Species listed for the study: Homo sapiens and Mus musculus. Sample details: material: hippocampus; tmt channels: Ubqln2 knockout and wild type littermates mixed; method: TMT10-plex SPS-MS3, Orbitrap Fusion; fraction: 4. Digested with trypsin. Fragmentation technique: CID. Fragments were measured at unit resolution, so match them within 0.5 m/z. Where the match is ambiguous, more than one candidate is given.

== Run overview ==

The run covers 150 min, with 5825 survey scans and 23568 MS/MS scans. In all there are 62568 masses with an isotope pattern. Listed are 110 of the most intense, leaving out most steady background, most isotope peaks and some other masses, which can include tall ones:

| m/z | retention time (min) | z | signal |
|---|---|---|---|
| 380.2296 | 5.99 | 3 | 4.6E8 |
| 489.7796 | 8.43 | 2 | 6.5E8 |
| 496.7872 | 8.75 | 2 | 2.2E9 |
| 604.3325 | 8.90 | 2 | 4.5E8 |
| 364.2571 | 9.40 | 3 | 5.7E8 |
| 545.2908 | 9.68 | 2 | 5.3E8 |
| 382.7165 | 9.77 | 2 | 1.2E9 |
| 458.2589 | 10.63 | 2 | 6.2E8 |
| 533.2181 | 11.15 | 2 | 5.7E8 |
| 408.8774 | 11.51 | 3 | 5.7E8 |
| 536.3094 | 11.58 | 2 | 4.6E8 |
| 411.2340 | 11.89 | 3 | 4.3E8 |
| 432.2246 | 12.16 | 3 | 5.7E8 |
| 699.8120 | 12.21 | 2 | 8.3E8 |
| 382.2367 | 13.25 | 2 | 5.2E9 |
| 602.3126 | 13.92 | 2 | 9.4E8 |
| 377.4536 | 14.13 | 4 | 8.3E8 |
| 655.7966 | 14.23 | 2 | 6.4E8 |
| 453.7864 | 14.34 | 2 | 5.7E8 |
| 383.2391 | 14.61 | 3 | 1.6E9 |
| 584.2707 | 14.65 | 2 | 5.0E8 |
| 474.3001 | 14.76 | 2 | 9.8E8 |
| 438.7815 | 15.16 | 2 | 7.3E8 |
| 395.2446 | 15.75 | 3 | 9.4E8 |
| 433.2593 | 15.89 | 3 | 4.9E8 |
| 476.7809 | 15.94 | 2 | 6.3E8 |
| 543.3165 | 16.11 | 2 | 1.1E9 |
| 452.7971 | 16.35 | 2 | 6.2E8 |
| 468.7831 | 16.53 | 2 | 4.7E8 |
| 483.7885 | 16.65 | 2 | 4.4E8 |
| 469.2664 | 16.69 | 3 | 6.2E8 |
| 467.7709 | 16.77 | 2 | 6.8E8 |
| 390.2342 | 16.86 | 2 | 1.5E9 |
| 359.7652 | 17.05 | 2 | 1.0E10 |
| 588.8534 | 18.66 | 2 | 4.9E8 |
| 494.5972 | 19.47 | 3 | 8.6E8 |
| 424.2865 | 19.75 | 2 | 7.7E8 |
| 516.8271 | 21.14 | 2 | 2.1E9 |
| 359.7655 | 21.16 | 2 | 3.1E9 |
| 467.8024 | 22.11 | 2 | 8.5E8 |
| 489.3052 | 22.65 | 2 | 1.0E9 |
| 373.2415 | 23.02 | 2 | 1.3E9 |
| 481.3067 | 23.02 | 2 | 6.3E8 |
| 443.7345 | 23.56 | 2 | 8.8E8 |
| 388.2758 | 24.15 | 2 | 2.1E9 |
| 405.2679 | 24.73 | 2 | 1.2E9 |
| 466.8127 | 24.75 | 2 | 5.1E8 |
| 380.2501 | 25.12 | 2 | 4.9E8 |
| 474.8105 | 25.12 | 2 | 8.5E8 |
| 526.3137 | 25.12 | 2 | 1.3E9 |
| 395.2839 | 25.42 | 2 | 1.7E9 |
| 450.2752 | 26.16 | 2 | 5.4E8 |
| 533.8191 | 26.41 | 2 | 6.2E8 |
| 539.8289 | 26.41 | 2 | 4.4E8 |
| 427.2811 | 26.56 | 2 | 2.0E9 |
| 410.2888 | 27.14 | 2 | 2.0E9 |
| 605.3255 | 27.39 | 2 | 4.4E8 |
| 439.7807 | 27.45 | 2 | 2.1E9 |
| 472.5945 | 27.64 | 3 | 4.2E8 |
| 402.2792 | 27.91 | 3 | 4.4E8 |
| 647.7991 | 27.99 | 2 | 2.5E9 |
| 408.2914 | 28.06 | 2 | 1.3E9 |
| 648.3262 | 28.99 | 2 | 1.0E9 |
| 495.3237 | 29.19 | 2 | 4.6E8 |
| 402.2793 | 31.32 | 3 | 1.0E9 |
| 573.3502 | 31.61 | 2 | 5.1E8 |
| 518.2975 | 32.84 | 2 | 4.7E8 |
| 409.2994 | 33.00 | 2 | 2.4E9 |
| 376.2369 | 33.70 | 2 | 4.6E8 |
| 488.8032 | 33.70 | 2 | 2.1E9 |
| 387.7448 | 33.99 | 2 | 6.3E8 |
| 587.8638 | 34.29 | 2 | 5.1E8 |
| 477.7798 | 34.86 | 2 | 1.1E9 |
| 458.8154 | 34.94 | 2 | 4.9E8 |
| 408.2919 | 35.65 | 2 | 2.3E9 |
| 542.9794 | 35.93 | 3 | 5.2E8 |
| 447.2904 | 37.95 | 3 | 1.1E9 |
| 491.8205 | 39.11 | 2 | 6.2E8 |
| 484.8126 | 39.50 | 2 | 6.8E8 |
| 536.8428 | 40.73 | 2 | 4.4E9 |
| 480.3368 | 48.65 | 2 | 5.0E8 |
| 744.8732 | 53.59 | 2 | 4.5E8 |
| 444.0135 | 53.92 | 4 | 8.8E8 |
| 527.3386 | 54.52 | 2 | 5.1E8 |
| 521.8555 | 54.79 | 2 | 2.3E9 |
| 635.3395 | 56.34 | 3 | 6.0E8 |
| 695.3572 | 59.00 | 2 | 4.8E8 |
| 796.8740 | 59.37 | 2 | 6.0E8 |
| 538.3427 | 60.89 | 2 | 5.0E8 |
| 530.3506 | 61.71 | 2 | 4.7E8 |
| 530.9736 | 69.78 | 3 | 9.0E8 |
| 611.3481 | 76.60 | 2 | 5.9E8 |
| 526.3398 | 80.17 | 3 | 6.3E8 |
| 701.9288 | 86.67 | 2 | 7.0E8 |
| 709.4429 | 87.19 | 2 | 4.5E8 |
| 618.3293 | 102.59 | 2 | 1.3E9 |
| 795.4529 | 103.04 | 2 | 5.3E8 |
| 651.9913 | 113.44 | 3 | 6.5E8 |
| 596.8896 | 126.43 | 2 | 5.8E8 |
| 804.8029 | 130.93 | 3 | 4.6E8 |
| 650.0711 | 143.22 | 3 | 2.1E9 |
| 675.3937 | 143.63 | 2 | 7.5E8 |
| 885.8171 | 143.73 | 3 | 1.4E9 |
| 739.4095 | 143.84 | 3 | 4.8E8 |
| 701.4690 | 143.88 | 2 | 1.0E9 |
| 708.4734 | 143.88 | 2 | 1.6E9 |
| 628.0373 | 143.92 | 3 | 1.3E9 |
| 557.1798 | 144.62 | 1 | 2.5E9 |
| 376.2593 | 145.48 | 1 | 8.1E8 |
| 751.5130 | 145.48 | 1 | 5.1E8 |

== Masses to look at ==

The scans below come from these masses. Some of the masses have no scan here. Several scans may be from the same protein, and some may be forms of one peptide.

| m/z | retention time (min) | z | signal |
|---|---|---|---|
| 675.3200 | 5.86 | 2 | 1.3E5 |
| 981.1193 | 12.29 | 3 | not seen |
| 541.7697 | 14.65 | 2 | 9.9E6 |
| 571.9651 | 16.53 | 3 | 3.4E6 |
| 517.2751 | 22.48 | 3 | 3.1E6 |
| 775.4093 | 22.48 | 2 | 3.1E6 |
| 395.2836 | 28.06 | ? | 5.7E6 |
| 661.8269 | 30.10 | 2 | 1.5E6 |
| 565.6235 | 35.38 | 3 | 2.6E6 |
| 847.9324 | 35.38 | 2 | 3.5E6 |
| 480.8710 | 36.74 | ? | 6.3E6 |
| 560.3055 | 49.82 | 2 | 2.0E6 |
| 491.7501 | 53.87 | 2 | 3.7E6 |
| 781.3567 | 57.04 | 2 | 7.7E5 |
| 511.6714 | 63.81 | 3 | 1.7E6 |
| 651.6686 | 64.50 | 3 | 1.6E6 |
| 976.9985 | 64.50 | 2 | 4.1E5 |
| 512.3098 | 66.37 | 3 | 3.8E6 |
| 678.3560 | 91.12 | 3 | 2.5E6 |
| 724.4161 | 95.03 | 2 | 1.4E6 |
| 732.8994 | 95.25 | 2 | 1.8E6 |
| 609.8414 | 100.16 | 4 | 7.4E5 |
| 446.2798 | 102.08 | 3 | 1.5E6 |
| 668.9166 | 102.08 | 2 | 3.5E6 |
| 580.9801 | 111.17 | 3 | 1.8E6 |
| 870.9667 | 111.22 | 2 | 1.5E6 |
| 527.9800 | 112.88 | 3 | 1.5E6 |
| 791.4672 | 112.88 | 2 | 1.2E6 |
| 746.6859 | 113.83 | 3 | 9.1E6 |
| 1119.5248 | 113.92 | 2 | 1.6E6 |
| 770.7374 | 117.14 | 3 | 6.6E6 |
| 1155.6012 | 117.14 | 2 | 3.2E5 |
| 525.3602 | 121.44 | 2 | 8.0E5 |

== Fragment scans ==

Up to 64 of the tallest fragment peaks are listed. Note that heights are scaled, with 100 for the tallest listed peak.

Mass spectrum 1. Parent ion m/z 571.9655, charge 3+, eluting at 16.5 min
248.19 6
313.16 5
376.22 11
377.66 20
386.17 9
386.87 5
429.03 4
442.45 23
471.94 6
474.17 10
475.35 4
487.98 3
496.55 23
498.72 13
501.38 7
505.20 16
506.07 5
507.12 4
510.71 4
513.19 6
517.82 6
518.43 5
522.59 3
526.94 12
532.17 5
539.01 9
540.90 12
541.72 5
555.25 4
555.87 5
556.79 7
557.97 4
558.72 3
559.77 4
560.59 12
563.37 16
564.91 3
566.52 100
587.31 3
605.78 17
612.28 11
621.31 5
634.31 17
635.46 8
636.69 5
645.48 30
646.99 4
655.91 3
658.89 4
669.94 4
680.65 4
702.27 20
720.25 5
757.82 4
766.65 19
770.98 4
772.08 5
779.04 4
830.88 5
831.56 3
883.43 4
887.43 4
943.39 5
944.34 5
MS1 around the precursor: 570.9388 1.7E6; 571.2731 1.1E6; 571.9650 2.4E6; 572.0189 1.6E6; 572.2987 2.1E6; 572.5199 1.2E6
Hits:
#1 (tmt)-EDQGLNGHEEK(tmt) | very high
Fragment assignments: 377.66 = b5-H2O^2; 605.78 = b9^2; 634.31 = y3; 505.20 = y2; 540.90 = b8^2; 376.22 = y1; 474.17 = b2; 386.17 = y4^2; 635.46 = y3+i; 556.79 = y8^2; 506.07 = y2+i; 943.39 = b7; 475.35 = b2+i

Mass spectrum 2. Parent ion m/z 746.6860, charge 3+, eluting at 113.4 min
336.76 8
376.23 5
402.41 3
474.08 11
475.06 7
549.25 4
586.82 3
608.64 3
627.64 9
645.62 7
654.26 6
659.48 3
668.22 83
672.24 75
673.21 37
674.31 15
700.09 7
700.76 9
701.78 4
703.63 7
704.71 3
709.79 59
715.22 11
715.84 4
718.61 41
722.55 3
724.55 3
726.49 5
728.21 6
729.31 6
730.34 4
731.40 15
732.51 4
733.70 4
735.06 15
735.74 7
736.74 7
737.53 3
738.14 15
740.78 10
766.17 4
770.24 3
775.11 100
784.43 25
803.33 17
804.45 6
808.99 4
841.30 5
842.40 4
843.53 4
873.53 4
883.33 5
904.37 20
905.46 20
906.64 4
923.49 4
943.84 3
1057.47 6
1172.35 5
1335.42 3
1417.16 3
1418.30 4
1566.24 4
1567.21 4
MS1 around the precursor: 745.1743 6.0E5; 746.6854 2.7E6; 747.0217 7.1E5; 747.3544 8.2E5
Hits:
#1 (tmt)-VGYYETDNYTMPTPAMR | high
Fragment assignments: 775.11 = b11-H2O^2; 668.22 = b9^2; 672.24 = y6; 718.61 = b10^2; 673.21 = y6+i; 904.37 = y8; 803.33 = y7; 474.08 = y4; 740.78 = prec-H2O^3; 336.76 = y6^2; 654.26 = y6-H2O; 1057.47 = b7; 804.45 = y7+i; 841.30 = b5; 549.25 = b3

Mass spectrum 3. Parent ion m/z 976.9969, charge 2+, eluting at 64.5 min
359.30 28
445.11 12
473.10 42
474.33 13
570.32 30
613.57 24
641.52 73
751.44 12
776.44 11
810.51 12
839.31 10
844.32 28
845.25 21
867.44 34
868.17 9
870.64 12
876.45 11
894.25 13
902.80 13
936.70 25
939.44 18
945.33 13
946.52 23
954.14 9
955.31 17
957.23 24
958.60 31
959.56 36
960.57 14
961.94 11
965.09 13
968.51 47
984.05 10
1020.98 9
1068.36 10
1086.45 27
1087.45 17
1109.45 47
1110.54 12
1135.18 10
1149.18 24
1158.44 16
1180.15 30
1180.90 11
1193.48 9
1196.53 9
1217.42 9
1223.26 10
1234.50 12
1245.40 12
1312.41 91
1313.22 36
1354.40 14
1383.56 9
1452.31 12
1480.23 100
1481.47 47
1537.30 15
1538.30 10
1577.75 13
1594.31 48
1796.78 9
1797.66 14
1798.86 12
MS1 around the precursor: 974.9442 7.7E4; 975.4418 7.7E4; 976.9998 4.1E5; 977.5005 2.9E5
Hits:
#1 (tmt)-ENPAPELENGQEQLR | very high
Fragment assignments: 1312.41 = y11; 641.52 = b4; 1594.31 = y14; 1109.45 = b8; 473.10 = b2; 1313.22 = y11+i; 867.44 = b6; 570.32 = b3; 359.30 = b1; 844.32 = y7; 1086.45 = y9; 1087.45 = y9+i; 955.31 = y8-H2O; 1577.75 = y14-NH3; 1110.54 = b8+i; 445.11 = a2; 1068.36 = y9-H2O; 839.31 = a6; 1383.56 = y12

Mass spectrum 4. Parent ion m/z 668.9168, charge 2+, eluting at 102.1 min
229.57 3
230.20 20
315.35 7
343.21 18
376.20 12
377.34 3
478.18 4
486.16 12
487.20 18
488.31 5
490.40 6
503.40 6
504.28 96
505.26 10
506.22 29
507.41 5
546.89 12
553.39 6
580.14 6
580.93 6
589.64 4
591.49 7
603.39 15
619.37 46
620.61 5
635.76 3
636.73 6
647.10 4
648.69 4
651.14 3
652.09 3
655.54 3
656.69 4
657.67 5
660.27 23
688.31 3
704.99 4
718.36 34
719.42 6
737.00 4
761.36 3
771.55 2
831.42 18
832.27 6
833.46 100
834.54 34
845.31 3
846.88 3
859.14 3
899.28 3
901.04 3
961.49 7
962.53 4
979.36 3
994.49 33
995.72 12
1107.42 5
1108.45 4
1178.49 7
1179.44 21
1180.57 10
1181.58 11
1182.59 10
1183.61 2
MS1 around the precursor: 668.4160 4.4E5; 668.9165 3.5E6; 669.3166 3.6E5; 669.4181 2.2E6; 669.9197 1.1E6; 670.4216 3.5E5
Hits:
#1 (tmt)-LYLVDQK(tmt) | very high
Fragment assignments: 833.46 = b5; 504.28 = y2; 619.37 = b3 or y3; 834.54 = b5+i; 718.36 = y4; 994.49 = y6; 506.22 = b2; 831.42 = y5; 487.20 = y2-NH3; 343.21 = b1; 376.20 = y1; 505.26 = y2+i; 591.49 = a3; 961.49 = b6; 315.35 = a1; 719.42 = y4+i; 832.27 = y5+i; 507.41 = b2+i; 478.18 = a2; 962.53 = b6+i; 377.34 = y1+i

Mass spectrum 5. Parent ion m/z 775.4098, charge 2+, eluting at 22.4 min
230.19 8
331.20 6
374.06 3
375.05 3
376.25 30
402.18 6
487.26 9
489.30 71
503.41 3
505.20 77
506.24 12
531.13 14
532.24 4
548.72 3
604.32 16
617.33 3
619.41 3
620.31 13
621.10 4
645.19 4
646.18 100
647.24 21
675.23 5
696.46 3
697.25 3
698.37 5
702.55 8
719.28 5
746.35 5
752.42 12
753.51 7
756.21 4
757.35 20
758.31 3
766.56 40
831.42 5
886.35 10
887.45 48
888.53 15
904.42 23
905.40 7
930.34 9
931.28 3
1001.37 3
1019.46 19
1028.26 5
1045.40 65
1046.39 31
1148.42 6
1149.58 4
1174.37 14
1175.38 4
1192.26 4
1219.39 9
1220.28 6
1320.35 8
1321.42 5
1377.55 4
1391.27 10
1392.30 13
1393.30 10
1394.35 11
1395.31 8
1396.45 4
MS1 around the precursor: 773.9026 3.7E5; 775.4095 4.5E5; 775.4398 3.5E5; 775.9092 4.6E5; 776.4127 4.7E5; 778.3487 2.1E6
Hits:
#1 (tmt)-TAEDQGVDEK(tmt) | very high
Fragment assignments: 646.18 = b4; 505.20 = y2; 1045.40 = b8; 766.56 = prec-H2O^2; 1046.39 = b8+i; 376.25 = y1; 904.42 = y6; 647.24 = b4+i; 757.35 = b5-NH3; 1019.46 = y7; 531.13 = b3; 1174.37 = b9; 620.31 = y3; 506.24 = y2+i; 886.35 = y6-H2O; 930.34 = b7; 1219.39 = y9; 487.26 = y2-H2O; 905.40 = y6+i; 331.20 = b1; 1148.42 = y8; 402.18 = b2; 1220.28 = y9+i; 746.35 = a5; 831.42 = b6; 719.28 = y4; 1175.38 = b9+i; 532.24 = b3+i; 1149.58 = y8+i; 756.21 = b5-H2O; 931.28 = b7+i; 374.06 = a2; 1001.37 = y7-H2O

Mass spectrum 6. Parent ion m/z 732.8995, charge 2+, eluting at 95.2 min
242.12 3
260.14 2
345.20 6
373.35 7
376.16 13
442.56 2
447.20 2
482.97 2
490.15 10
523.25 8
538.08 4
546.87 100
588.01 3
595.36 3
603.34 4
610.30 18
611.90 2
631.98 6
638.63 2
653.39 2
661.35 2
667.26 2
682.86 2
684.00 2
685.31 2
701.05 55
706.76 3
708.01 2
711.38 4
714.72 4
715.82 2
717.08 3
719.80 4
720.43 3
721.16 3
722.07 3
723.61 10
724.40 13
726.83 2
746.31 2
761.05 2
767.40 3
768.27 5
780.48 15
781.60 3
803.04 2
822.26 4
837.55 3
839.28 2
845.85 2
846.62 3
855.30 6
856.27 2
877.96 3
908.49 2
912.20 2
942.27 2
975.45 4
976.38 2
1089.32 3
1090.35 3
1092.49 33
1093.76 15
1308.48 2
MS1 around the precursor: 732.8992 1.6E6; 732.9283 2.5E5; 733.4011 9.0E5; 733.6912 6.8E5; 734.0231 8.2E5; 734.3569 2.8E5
Hits:
#1 DSGLPSQGLSFK(tmt) | very high
Fragment assignments: 546.87 = y8^2; 1092.49 = y8; 610.30 = y3; 780.48 = y5; 376.16 = y1; 723.61 = prec-H2O^2; 523.25 = y2; 345.20 = a4; 855.30 = b9; 603.34 = y9^2; 1089.32 = b11; 242.12 = b3-H2O; 781.60 = y5+i; 1090.35 = b11+i; 856.27 = b9+i; 685.31 = b7; 260.14 = b3; 667.26 = b7-H2O

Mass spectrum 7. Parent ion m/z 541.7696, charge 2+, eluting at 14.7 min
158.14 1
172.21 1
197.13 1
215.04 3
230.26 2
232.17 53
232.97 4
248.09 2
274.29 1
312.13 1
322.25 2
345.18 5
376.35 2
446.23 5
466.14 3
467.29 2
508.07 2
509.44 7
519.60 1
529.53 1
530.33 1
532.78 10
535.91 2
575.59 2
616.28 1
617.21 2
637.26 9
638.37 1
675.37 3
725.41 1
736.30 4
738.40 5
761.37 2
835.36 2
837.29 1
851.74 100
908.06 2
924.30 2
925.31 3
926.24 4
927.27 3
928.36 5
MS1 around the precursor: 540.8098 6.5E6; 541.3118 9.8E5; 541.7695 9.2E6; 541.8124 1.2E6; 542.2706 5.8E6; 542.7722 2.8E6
Hits:
#1 (tmt)-DYEVDGR | very high
Fragment assignments: 232.17 = y2; 532.78 = prec-H2O^2; 637.26 = b3; 738.40 = y6; 345.18 = b1; 446.23 = y4; 736.30 = b4; 638.37 = b3+i

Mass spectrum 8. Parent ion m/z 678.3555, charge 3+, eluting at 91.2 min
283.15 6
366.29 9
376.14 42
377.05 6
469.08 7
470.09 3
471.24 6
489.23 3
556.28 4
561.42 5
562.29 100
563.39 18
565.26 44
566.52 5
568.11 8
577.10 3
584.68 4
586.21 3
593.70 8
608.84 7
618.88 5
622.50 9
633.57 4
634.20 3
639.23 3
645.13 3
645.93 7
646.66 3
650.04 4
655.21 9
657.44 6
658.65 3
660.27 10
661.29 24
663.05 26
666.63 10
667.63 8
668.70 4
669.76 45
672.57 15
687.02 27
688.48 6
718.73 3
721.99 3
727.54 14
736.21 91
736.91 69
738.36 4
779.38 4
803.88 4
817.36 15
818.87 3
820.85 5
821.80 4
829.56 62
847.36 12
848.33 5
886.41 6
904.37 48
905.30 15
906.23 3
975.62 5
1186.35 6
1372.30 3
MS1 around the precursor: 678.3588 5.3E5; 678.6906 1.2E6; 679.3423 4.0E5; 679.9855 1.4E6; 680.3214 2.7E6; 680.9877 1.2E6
Hits:
#1 (tmt)-QLGC(cam)ESPGQGEVWK(tmt) | very high
Fragment assignments: 562.29 = y2; 736.21 = b12^2; 829.56 = b13^2; 904.37 = b6; 565.26 = y8^2; 376.14 = y1; 687.02 = b11^2; 661.29 = y3; 563.39 = y2+i; 905.30 = b6+i; 817.36 = b5; 672.57 = prec-H2O^3; 727.54 = b12-H2O^2; 847.36 = y5; 660.27 = a4; 622.50 = b10^2; 593.70 = b9^2; 608.84 = y9^2; 471.24 = b2; 1186.35 = b9; 377.05 = y1+i; 886.41 = b6-H2O; 848.33 = y5+i; 584.68 = b9-H2O^2; 556.28 = y8-H2O^2

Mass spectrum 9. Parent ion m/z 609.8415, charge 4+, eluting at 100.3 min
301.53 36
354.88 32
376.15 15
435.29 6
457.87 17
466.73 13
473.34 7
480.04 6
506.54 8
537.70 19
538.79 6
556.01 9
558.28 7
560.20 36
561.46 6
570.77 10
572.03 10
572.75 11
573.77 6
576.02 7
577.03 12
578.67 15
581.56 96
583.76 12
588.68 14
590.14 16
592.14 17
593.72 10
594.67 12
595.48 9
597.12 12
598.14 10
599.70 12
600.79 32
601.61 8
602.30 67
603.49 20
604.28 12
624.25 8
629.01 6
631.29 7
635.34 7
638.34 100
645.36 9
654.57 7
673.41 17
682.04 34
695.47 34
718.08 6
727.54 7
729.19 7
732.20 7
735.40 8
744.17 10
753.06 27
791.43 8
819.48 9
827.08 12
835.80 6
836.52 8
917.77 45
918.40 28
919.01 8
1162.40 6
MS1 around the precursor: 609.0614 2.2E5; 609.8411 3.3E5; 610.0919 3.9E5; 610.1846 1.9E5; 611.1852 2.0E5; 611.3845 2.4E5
Hits:
#1 (tmt)-NLTSSSLN(deam)DISDK(tmt)PEK(tmt) | high
Fragment assignments: 638.34 = b10^2; 581.56 = y6^2 or b9^2; 602.30 = y3; 917.77 = b13^2; 695.47 = y8^2; 682.04 = b11^2; 753.06 = y9^2; 603.49 = y3+i; 376.15 = y1; 819.48 = b6; 645.36 = b4; 791.43 = a6; 558.28 = b3; 1162.40 = b9

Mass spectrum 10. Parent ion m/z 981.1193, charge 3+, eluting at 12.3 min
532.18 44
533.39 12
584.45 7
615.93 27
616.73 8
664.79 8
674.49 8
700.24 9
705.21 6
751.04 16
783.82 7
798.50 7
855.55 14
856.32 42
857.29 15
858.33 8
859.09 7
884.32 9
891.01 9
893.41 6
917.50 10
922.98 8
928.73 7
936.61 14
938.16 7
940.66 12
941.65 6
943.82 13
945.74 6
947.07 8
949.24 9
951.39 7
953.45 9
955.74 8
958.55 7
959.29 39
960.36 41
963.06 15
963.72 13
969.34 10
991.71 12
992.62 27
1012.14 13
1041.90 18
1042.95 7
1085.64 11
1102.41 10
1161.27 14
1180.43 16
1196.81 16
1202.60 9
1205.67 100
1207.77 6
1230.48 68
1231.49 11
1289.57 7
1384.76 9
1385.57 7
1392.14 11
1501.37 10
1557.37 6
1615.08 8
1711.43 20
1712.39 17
Hits:
#1 (tmt)-RQQQETTEPGGPGGGASDTGGPDGGGGER | high
Fragment assignments: 1205.67 = b23^2; 1230.48 = b8; 532.18 = y6; 856.32 = y21^2; 959.29 = y11; 615.93 = b8^2; 1711.43 = y21; 1712.39 = y21+i; 751.04 = y18^2; 1161.27 = y13; 855.55 = b15^2; 991.71 = b18^2; 1231.49 = b8+i; 891.01 = b16^2; 1202.60 = a8; 1289.57 = y15; 1557.37 = y19

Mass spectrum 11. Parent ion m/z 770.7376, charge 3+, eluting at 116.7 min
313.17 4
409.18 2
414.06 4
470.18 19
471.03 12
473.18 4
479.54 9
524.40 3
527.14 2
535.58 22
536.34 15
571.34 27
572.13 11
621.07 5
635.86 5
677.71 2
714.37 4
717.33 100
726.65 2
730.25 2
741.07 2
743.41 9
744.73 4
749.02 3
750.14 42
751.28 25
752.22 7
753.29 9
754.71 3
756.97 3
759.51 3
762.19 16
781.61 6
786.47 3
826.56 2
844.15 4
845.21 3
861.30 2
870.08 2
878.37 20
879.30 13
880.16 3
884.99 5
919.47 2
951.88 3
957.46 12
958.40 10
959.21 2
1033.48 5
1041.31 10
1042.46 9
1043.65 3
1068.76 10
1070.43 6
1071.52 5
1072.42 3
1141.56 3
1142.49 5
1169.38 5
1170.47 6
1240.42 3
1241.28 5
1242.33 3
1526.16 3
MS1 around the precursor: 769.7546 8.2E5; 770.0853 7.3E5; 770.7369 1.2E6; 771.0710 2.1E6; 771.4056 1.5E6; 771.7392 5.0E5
Hits:
#1 (tmt)-GAGQTVTIIAQYQPEDYAR | very high
Fragment assignments: 717.33 = b12^2; 750.14 = y6; 571.34 = b10^2; 751.28 = y6+i; 535.58 = b9^2; 878.37 = y7; 879.30 = y7+i; 957.46 = b8; 1041.31 = y8; 1068.76 = b18^2; 743.41 = b6; 1070.43 = b9; 1169.38 = y9; 1071.52 = b9+i; 1240.42 = y10; 1141.56 = b10; 409.18 = y3; 861.30 = y7-NH3

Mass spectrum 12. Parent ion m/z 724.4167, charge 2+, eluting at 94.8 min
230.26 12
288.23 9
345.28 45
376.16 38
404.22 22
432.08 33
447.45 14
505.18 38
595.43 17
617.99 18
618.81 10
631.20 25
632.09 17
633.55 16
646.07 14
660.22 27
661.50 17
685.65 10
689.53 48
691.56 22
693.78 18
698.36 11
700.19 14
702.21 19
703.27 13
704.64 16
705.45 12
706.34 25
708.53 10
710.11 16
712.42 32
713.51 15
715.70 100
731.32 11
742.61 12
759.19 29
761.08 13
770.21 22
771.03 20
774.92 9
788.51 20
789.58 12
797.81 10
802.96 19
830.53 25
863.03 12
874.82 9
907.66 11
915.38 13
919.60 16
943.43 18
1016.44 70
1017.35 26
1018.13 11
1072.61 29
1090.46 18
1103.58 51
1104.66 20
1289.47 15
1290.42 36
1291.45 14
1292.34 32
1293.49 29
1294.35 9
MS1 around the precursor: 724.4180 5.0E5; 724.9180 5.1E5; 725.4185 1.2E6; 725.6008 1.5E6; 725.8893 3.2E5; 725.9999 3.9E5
Hits:
#1 (tmt)-DSPMVALEK(tmt) | very high
Fragment assignments: 715.70 = prec-H2O^2; 1016.44 = y7; 1103.58 = y8; 689.53 = y4; 345.28 = b1 or y4^2; 505.18 = y2; 376.16 = y1; 432.08 = b2; 759.19 = b5; 1072.61 = b8; 660.22 = b4; 1017.35 = y7+i; 830.53 = b6; 404.22 = a2; 788.51 = y5; 1104.66 = y8+i; 943.43 = b7; 919.60 = y6; 789.58 = y5+i

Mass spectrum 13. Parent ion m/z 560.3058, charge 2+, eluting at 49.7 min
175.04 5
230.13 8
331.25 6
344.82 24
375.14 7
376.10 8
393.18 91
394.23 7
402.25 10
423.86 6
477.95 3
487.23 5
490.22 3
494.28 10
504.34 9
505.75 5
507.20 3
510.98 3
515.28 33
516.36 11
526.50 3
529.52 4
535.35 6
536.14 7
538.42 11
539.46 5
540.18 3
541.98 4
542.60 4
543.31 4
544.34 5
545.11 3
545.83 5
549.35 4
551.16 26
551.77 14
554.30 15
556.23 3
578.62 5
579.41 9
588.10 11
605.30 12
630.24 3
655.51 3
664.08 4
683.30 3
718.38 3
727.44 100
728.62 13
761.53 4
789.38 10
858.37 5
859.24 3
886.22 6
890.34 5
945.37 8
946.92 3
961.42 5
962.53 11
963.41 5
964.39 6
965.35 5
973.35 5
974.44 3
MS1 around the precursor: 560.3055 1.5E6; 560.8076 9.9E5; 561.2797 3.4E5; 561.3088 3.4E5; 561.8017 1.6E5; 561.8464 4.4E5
Hits:
#1 (tmt)-TALPDMSR | very high
Fragment assignments: 727.44 = b5; 393.18 = y3; 515.28 = b3; 551.16 = prec-H2O^2; 728.62 = b5+i; 605.30 = y5; 516.36 = b3+i; 402.25 = b2; 789.38 = y7; 376.10 = y3-NH3; 375.14 = y3-H2O; 394.23 = y3+i; 331.25 = b1; 858.37 = b6; 175.04 = y1; 490.22 = y4-H2O; 718.38 = y6; 859.24 = b6+i

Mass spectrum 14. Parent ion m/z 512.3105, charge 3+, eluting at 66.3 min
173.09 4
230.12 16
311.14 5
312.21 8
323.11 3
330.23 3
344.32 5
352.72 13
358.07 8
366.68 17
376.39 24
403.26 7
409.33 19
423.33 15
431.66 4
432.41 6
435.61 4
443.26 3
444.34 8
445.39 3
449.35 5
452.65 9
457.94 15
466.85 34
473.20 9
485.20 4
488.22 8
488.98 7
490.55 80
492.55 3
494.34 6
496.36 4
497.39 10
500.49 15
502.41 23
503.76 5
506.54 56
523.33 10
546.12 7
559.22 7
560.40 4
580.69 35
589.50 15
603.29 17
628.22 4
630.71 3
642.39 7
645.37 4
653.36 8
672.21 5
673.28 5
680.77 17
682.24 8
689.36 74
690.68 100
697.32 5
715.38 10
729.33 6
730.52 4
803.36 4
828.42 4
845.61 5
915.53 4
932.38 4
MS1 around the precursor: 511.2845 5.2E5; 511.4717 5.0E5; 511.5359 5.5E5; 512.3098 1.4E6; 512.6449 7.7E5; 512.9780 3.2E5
Hits:
#1 (tmt)-RMQSLSLNK(tmt) | very high
Fragment assignments: 690.68 = y4; 490.55 = y2; 506.54 = prec-H2O^3; 580.69 = b8^2; 466.85 = b6^2; 376.39 = y1; 603.29 = y3; 366.68 = b4^2; 500.49 = b2-NH3; 423.33 = b5^2; 457.94 = b6-H2O^2; 523.33 = b7^2; 845.61 = b5; 645.37 = b3

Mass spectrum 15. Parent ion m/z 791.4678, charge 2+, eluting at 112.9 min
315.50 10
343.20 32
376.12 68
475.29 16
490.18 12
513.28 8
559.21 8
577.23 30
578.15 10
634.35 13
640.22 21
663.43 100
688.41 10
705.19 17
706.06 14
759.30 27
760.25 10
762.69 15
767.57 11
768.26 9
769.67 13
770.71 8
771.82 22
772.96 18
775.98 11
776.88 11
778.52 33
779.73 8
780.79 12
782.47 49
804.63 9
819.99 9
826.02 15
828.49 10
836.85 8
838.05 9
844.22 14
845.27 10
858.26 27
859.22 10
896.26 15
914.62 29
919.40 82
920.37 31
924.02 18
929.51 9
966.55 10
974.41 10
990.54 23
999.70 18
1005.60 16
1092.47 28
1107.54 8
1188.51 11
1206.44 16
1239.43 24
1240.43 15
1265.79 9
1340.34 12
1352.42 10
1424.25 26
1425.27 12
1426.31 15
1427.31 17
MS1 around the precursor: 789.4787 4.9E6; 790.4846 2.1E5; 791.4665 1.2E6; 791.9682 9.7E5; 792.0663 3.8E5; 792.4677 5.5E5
Hits:
#1 (tmt)-LFSGAVDSTVK(tmt) | very high
Fragment assignments: 663.43 = y4; 919.40 = b7; 376.12 = y1; 782.47 = prec-H2O^2; 778.52 = y5; 343.20 = b1; 920.37 = b7+i; 577.23 = b3; 1092.47 = y9; 1239.43 = y10; 705.19 = b5; 1005.60 = y8; 1206.44 = b10; 475.29 = y2; 1240.43 = y10+i; 634.35 = b4; 490.18 = b2; 1188.51 = b10-H2O; 578.15 = b3+i; 559.21 = b3-H2O or y3-NH3; 1107.54 = b9

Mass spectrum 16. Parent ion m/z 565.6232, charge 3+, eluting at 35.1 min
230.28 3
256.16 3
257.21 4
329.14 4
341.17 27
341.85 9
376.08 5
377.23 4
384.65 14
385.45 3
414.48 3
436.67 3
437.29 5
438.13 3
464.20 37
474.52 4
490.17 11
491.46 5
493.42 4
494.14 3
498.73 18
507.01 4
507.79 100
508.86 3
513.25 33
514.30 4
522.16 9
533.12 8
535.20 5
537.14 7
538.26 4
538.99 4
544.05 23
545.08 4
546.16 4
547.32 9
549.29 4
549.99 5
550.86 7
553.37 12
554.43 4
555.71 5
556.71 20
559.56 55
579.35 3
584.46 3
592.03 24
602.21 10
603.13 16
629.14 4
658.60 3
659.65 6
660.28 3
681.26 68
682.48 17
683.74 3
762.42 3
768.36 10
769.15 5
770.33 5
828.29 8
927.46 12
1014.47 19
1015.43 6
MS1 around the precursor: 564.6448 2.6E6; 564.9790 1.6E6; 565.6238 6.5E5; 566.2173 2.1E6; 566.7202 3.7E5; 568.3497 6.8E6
Hits:
#1 (tmt)-EGEGPEVSPAPSPGR | very high
Fragment assignments: 507.79 = b8^2; 681.26 = y7 or b5-H2O; 559.56 = prec-H2O^3; 464.20 = b7^2; 513.25 = y5; 341.17 = y7^2; 592.03 = b10^2; 556.71 = b9^2; 1014.47 = b8; 498.73 = y10^2 or b8-H2O^2; 384.65 = y8^2; 927.46 = b7; 490.17 = y10-NH3^2 or y10-H2O^2; 768.36 = y8; 602.21 = b4; 547.32 = y11^2 or b9-H2O^2; 828.29 = b6; 1015.43 = b8+i; 514.30 = y5+i; 329.14 = y3

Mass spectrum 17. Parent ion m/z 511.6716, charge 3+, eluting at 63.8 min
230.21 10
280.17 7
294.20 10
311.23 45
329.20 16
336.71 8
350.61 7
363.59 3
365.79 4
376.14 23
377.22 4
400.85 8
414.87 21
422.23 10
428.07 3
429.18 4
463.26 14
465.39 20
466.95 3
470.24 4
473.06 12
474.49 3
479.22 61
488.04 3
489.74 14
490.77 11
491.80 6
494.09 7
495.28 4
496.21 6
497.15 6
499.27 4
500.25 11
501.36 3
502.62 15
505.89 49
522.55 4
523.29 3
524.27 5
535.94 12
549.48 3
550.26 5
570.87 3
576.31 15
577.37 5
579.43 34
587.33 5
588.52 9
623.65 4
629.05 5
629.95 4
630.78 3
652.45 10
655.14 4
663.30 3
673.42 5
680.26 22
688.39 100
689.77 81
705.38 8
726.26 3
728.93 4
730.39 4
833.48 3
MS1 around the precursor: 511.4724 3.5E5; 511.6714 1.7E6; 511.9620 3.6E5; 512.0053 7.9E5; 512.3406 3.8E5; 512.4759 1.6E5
Hits:
#1 (tmt)-K(tmt)IQELSK(tmt) | low
#2 (tmt)-K(tmt)QLELSK(tmt) | very low
Fragment assignments (first sequence): 479.22 = b4^2; 505.89 = prec-H2O^3; 579.43 = b6^2; 376.14 = y1; 414.87 = b3^2; 576.31 = y3; 463.26 = y2; 535.94 = b5^2; 294.20 = b1^2; 705.38 = y4; 587.33 = b1; 577.37 = y3+i; 377.22 = y1+i; 833.48 = y5

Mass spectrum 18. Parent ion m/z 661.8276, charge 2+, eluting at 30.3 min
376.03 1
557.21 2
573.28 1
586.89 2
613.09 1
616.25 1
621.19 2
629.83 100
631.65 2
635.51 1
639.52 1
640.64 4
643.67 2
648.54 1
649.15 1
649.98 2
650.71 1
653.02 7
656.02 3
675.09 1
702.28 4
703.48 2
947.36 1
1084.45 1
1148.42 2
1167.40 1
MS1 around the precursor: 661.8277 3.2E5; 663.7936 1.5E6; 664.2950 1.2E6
Hits:
#1 (tmt)-M(ox)EDEAVLDR | high
Fragment assignments: 653.02 = prec-H2O^2; 702.28 = y6; 621.19 = b3; 1148.42 = b8

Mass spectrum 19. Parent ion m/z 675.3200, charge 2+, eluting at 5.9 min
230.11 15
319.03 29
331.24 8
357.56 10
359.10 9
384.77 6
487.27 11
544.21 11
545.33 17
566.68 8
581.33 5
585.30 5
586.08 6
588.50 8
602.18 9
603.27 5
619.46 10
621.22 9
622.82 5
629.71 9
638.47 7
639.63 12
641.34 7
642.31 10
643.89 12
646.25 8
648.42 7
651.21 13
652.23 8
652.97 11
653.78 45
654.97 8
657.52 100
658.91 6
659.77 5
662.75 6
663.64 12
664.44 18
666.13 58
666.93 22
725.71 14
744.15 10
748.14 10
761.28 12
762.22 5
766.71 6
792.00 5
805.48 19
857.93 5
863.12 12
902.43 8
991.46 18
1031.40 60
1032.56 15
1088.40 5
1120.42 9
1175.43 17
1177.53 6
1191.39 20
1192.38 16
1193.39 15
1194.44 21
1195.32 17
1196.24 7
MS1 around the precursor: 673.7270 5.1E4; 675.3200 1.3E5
Hits:
#1 (tmt)-EQTC(cam)GPEGSR | very high
Fragment assignments: 1031.40 = b7; 666.13 = prec-H2O^2; 319.03 = y3; 805.48 = b5; 991.46 = y9; 1175.43 = b9; 545.33 = y5; 1032.56 = b7+i; 863.12 = y8; 487.27 = b2; 748.14 = b4; 602.18 = y6; 359.10 = b1; 902.43 = b6; 331.24 = a1; 585.30 = y6-NH3; 1088.40 = b8

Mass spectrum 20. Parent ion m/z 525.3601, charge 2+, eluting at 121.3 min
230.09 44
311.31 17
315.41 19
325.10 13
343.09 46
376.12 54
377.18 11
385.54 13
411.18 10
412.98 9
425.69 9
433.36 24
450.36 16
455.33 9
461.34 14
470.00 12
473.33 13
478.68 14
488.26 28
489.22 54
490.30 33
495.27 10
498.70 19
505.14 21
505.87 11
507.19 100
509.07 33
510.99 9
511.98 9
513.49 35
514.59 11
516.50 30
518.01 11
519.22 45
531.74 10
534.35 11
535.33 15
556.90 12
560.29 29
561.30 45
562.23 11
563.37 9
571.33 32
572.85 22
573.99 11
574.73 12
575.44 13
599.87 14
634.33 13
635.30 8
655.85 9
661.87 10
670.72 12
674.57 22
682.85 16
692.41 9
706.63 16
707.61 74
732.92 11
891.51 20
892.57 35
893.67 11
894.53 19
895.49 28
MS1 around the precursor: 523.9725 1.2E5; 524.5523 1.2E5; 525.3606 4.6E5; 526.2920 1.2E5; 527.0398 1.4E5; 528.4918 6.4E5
Hits: not identified

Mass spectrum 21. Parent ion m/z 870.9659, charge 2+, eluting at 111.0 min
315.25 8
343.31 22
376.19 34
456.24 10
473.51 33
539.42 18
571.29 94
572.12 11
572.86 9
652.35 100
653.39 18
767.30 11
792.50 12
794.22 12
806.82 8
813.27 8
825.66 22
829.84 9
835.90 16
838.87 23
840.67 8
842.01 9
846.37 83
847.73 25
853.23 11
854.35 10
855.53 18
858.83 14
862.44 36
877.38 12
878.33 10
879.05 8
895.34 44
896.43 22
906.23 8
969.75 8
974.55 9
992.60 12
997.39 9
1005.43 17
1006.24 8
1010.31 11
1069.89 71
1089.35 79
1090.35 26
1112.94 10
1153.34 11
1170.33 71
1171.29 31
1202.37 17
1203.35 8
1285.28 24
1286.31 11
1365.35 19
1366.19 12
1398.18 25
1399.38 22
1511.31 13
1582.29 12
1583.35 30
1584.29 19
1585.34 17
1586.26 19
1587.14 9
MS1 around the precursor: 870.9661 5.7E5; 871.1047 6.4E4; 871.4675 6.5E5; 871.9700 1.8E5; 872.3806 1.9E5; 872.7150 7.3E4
Hits:
#1 (tmt)-LLDC(cam)DQDLYK(tmt) | very high
Fragment assignments: 652.35 = y3; 571.29 = b3; 846.37 = b5; 1089.35 = b7; 1170.33 = y7; 895.34 = y5; 376.19 = y1; 1171.29 = y7+i; 1090.35 = b7+i; 1285.28 = y8; 343.31 = b1; 896.43 = y5+i; 1365.35 = b9; 653.39 = y3+i; 539.42 = y2; 1202.37 = b8; 1366.19 = b9+i; 877.38 = y5-H2O; 1010.31 = y6; 1153.34 = y7-NH3; 1286.31 = y8+i; 572.12 = b3+i; 767.30 = y4; 456.24 = b2; 315.25 = a1; 1203.35 = b8+i

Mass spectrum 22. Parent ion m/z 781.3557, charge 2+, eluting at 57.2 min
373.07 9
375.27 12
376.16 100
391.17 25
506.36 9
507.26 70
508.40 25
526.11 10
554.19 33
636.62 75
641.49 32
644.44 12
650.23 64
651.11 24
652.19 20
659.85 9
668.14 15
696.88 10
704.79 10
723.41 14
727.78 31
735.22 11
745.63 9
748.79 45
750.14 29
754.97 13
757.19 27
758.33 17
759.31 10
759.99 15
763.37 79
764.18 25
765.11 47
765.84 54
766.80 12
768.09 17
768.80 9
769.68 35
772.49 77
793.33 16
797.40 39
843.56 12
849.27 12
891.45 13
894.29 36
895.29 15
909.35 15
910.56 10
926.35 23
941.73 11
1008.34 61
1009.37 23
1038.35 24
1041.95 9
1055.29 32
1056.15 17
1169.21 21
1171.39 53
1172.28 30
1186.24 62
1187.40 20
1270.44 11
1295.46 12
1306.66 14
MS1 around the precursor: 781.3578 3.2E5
Hits:
#1 DFQYNEEEMK(tmt) | very high
Fragment assignments: 376.16 = y1; 772.49 = prec-H2O^2; 507.26 = y2; 650.23 = y8^2 or b5-H2O; 1186.24 = b9; 1008.34 = y6; 1171.39 = y7; 765.11 = y4; 797.40 = b6; 894.29 = y5; 554.19 = b4; 1055.29 = b8; 1172.28 = y7+i; 508.40 = y2+i; 391.17 = b3; 1038.35 = b8-NH3; 926.35 = b7; 1009.37 = y6+i; 1187.40 = b9+i; 1056.15 = b8+i; 668.14 = b5; 895.29 = y5+i; 526.11 = a4; 373.07 = b3-H2O

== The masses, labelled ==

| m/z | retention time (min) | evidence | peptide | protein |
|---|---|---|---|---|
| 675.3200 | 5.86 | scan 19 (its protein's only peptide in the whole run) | (tmt)-EQTC(cam)GPEGSR | Usp35 (rests on one peptide) |
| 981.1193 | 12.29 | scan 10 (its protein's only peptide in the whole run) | (tmt)-RQQQETTEPGGPGGGASDTGGPDGGGGER | Ring1 (rests on one peptide) |
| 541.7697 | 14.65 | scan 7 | (tmt)-DYEVDGR | Dlg2 (or a close relative) |
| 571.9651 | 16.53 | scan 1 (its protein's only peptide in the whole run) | (tmt)-EDQGLNGHEEK(tmt) | Paip2b (rests on one peptide) |
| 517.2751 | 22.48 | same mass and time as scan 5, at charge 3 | (tmt)-TAEDQGVDEK(tmt) | Gnal |
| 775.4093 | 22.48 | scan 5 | (tmt)-TAEDQGVDEK(tmt) | Gnal |
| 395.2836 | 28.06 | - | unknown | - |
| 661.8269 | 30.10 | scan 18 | (tmt)-M(ox)EDEAVLDR | Slc4a4 |
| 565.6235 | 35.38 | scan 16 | (tmt)-EGEGPEVSPAPSPGR | Gprin3 |
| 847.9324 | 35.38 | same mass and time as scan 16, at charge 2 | (tmt)-EGEGPEVSPAPSPGR | Gprin3 |
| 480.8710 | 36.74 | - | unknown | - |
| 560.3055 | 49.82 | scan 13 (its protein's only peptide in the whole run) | (tmt)-TALPDMSR | Cdh9 (rests on one peptide) |
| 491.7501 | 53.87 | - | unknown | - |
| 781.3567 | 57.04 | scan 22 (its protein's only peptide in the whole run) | DFQYNEEEMK(tmt) | Atp6v1c1 (rests on one peptide) |
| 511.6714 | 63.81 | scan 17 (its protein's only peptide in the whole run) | (tmt)-K(tmt)IQELSK(tmt) (uncertain) | Otub2, if the peptide is right (rests on one peptide) |
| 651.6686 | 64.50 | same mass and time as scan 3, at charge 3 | (tmt)-ENPAPELENGQEQLR | Gprin3 |
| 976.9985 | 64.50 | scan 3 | (tmt)-ENPAPELENGQEQLR | Gprin3 |
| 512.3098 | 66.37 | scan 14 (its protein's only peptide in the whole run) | (tmt)-RMQSLSLNK(tmt) | Pdap1 (rests on one peptide) |
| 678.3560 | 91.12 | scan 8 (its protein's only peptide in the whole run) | (tmt)-QLGC(cam)ESPGQGEVWK(tmt) | Als2 (rests on one peptide) |
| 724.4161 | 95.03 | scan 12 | (tmt)-DSPMVALEK(tmt) | Adcy3 |
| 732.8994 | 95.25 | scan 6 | DSGLPSQGLSFK(tmt) | Dlg2 |
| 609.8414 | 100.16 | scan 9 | (tmt)-NLTSSSLN(deam)DISDK(tmt)PEK(tmt) | Slc4a4 |
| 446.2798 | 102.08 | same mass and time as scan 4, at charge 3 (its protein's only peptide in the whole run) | (tmt)-LYLVDQK(tmt) | Enc1 (rests on one peptide) |
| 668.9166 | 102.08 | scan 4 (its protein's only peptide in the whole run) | (tmt)-LYLVDQK(tmt) | Enc1 (rests on one peptide) |
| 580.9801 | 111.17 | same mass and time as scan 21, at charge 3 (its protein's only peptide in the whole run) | (tmt)-LLDC(cam)DQDLYK(tmt) | Grk3 (rests on one peptide) |
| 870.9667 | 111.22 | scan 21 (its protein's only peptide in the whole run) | (tmt)-LLDC(cam)DQDLYK(tmt) | Grk3 (rests on one peptide) |
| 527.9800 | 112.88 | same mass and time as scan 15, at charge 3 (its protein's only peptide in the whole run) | (tmt)-LFSGAVDSTVK(tmt) | Traf7 (rests on one peptide) |
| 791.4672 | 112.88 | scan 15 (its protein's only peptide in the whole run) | (tmt)-LFSGAVDSTVK(tmt) | Traf7 (rests on one peptide) |
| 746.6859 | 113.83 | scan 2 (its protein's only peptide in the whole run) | (tmt)-VGYYETDNYTMPTPAMR | Faah (rests on one peptide) |
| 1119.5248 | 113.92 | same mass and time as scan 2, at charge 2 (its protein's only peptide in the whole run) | (tmt)-VGYYETDNYTMPTPAMR | Faah (rests on one peptide) |
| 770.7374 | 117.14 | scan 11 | (tmt)-GAGQTVTIIAQYQPEDYAR | Dlg2 |
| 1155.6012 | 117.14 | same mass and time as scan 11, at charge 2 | (tmt)-GAGQTVTIIAQYQPEDYAR | Dlg2 |
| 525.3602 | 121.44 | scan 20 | unknown | - |

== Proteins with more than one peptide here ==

- Scans 3 and 16: 2 peptides of G protein-regulated inducer of neurite outgrowth 3 (Gprin3, Q8BWS5). These scans cover residues 337-351 and 561-575 of its 763 residues.
- Scans 6, 7 and 11: 3 peptides of Disks large homolog 2 (Dlg2, Q91XM9). These scans cover residues 489-507, 552-563 and 700-706 of its 852 residues. 1 of the peptides could also come from a close relative.
- Scans 9 and 18: 2 peptides of Electrogenic sodium bicarbonate cotransporter 1 (Slc4a4, O88343). These scans cover residues 1-9 and 252-267 of its 1079 residues.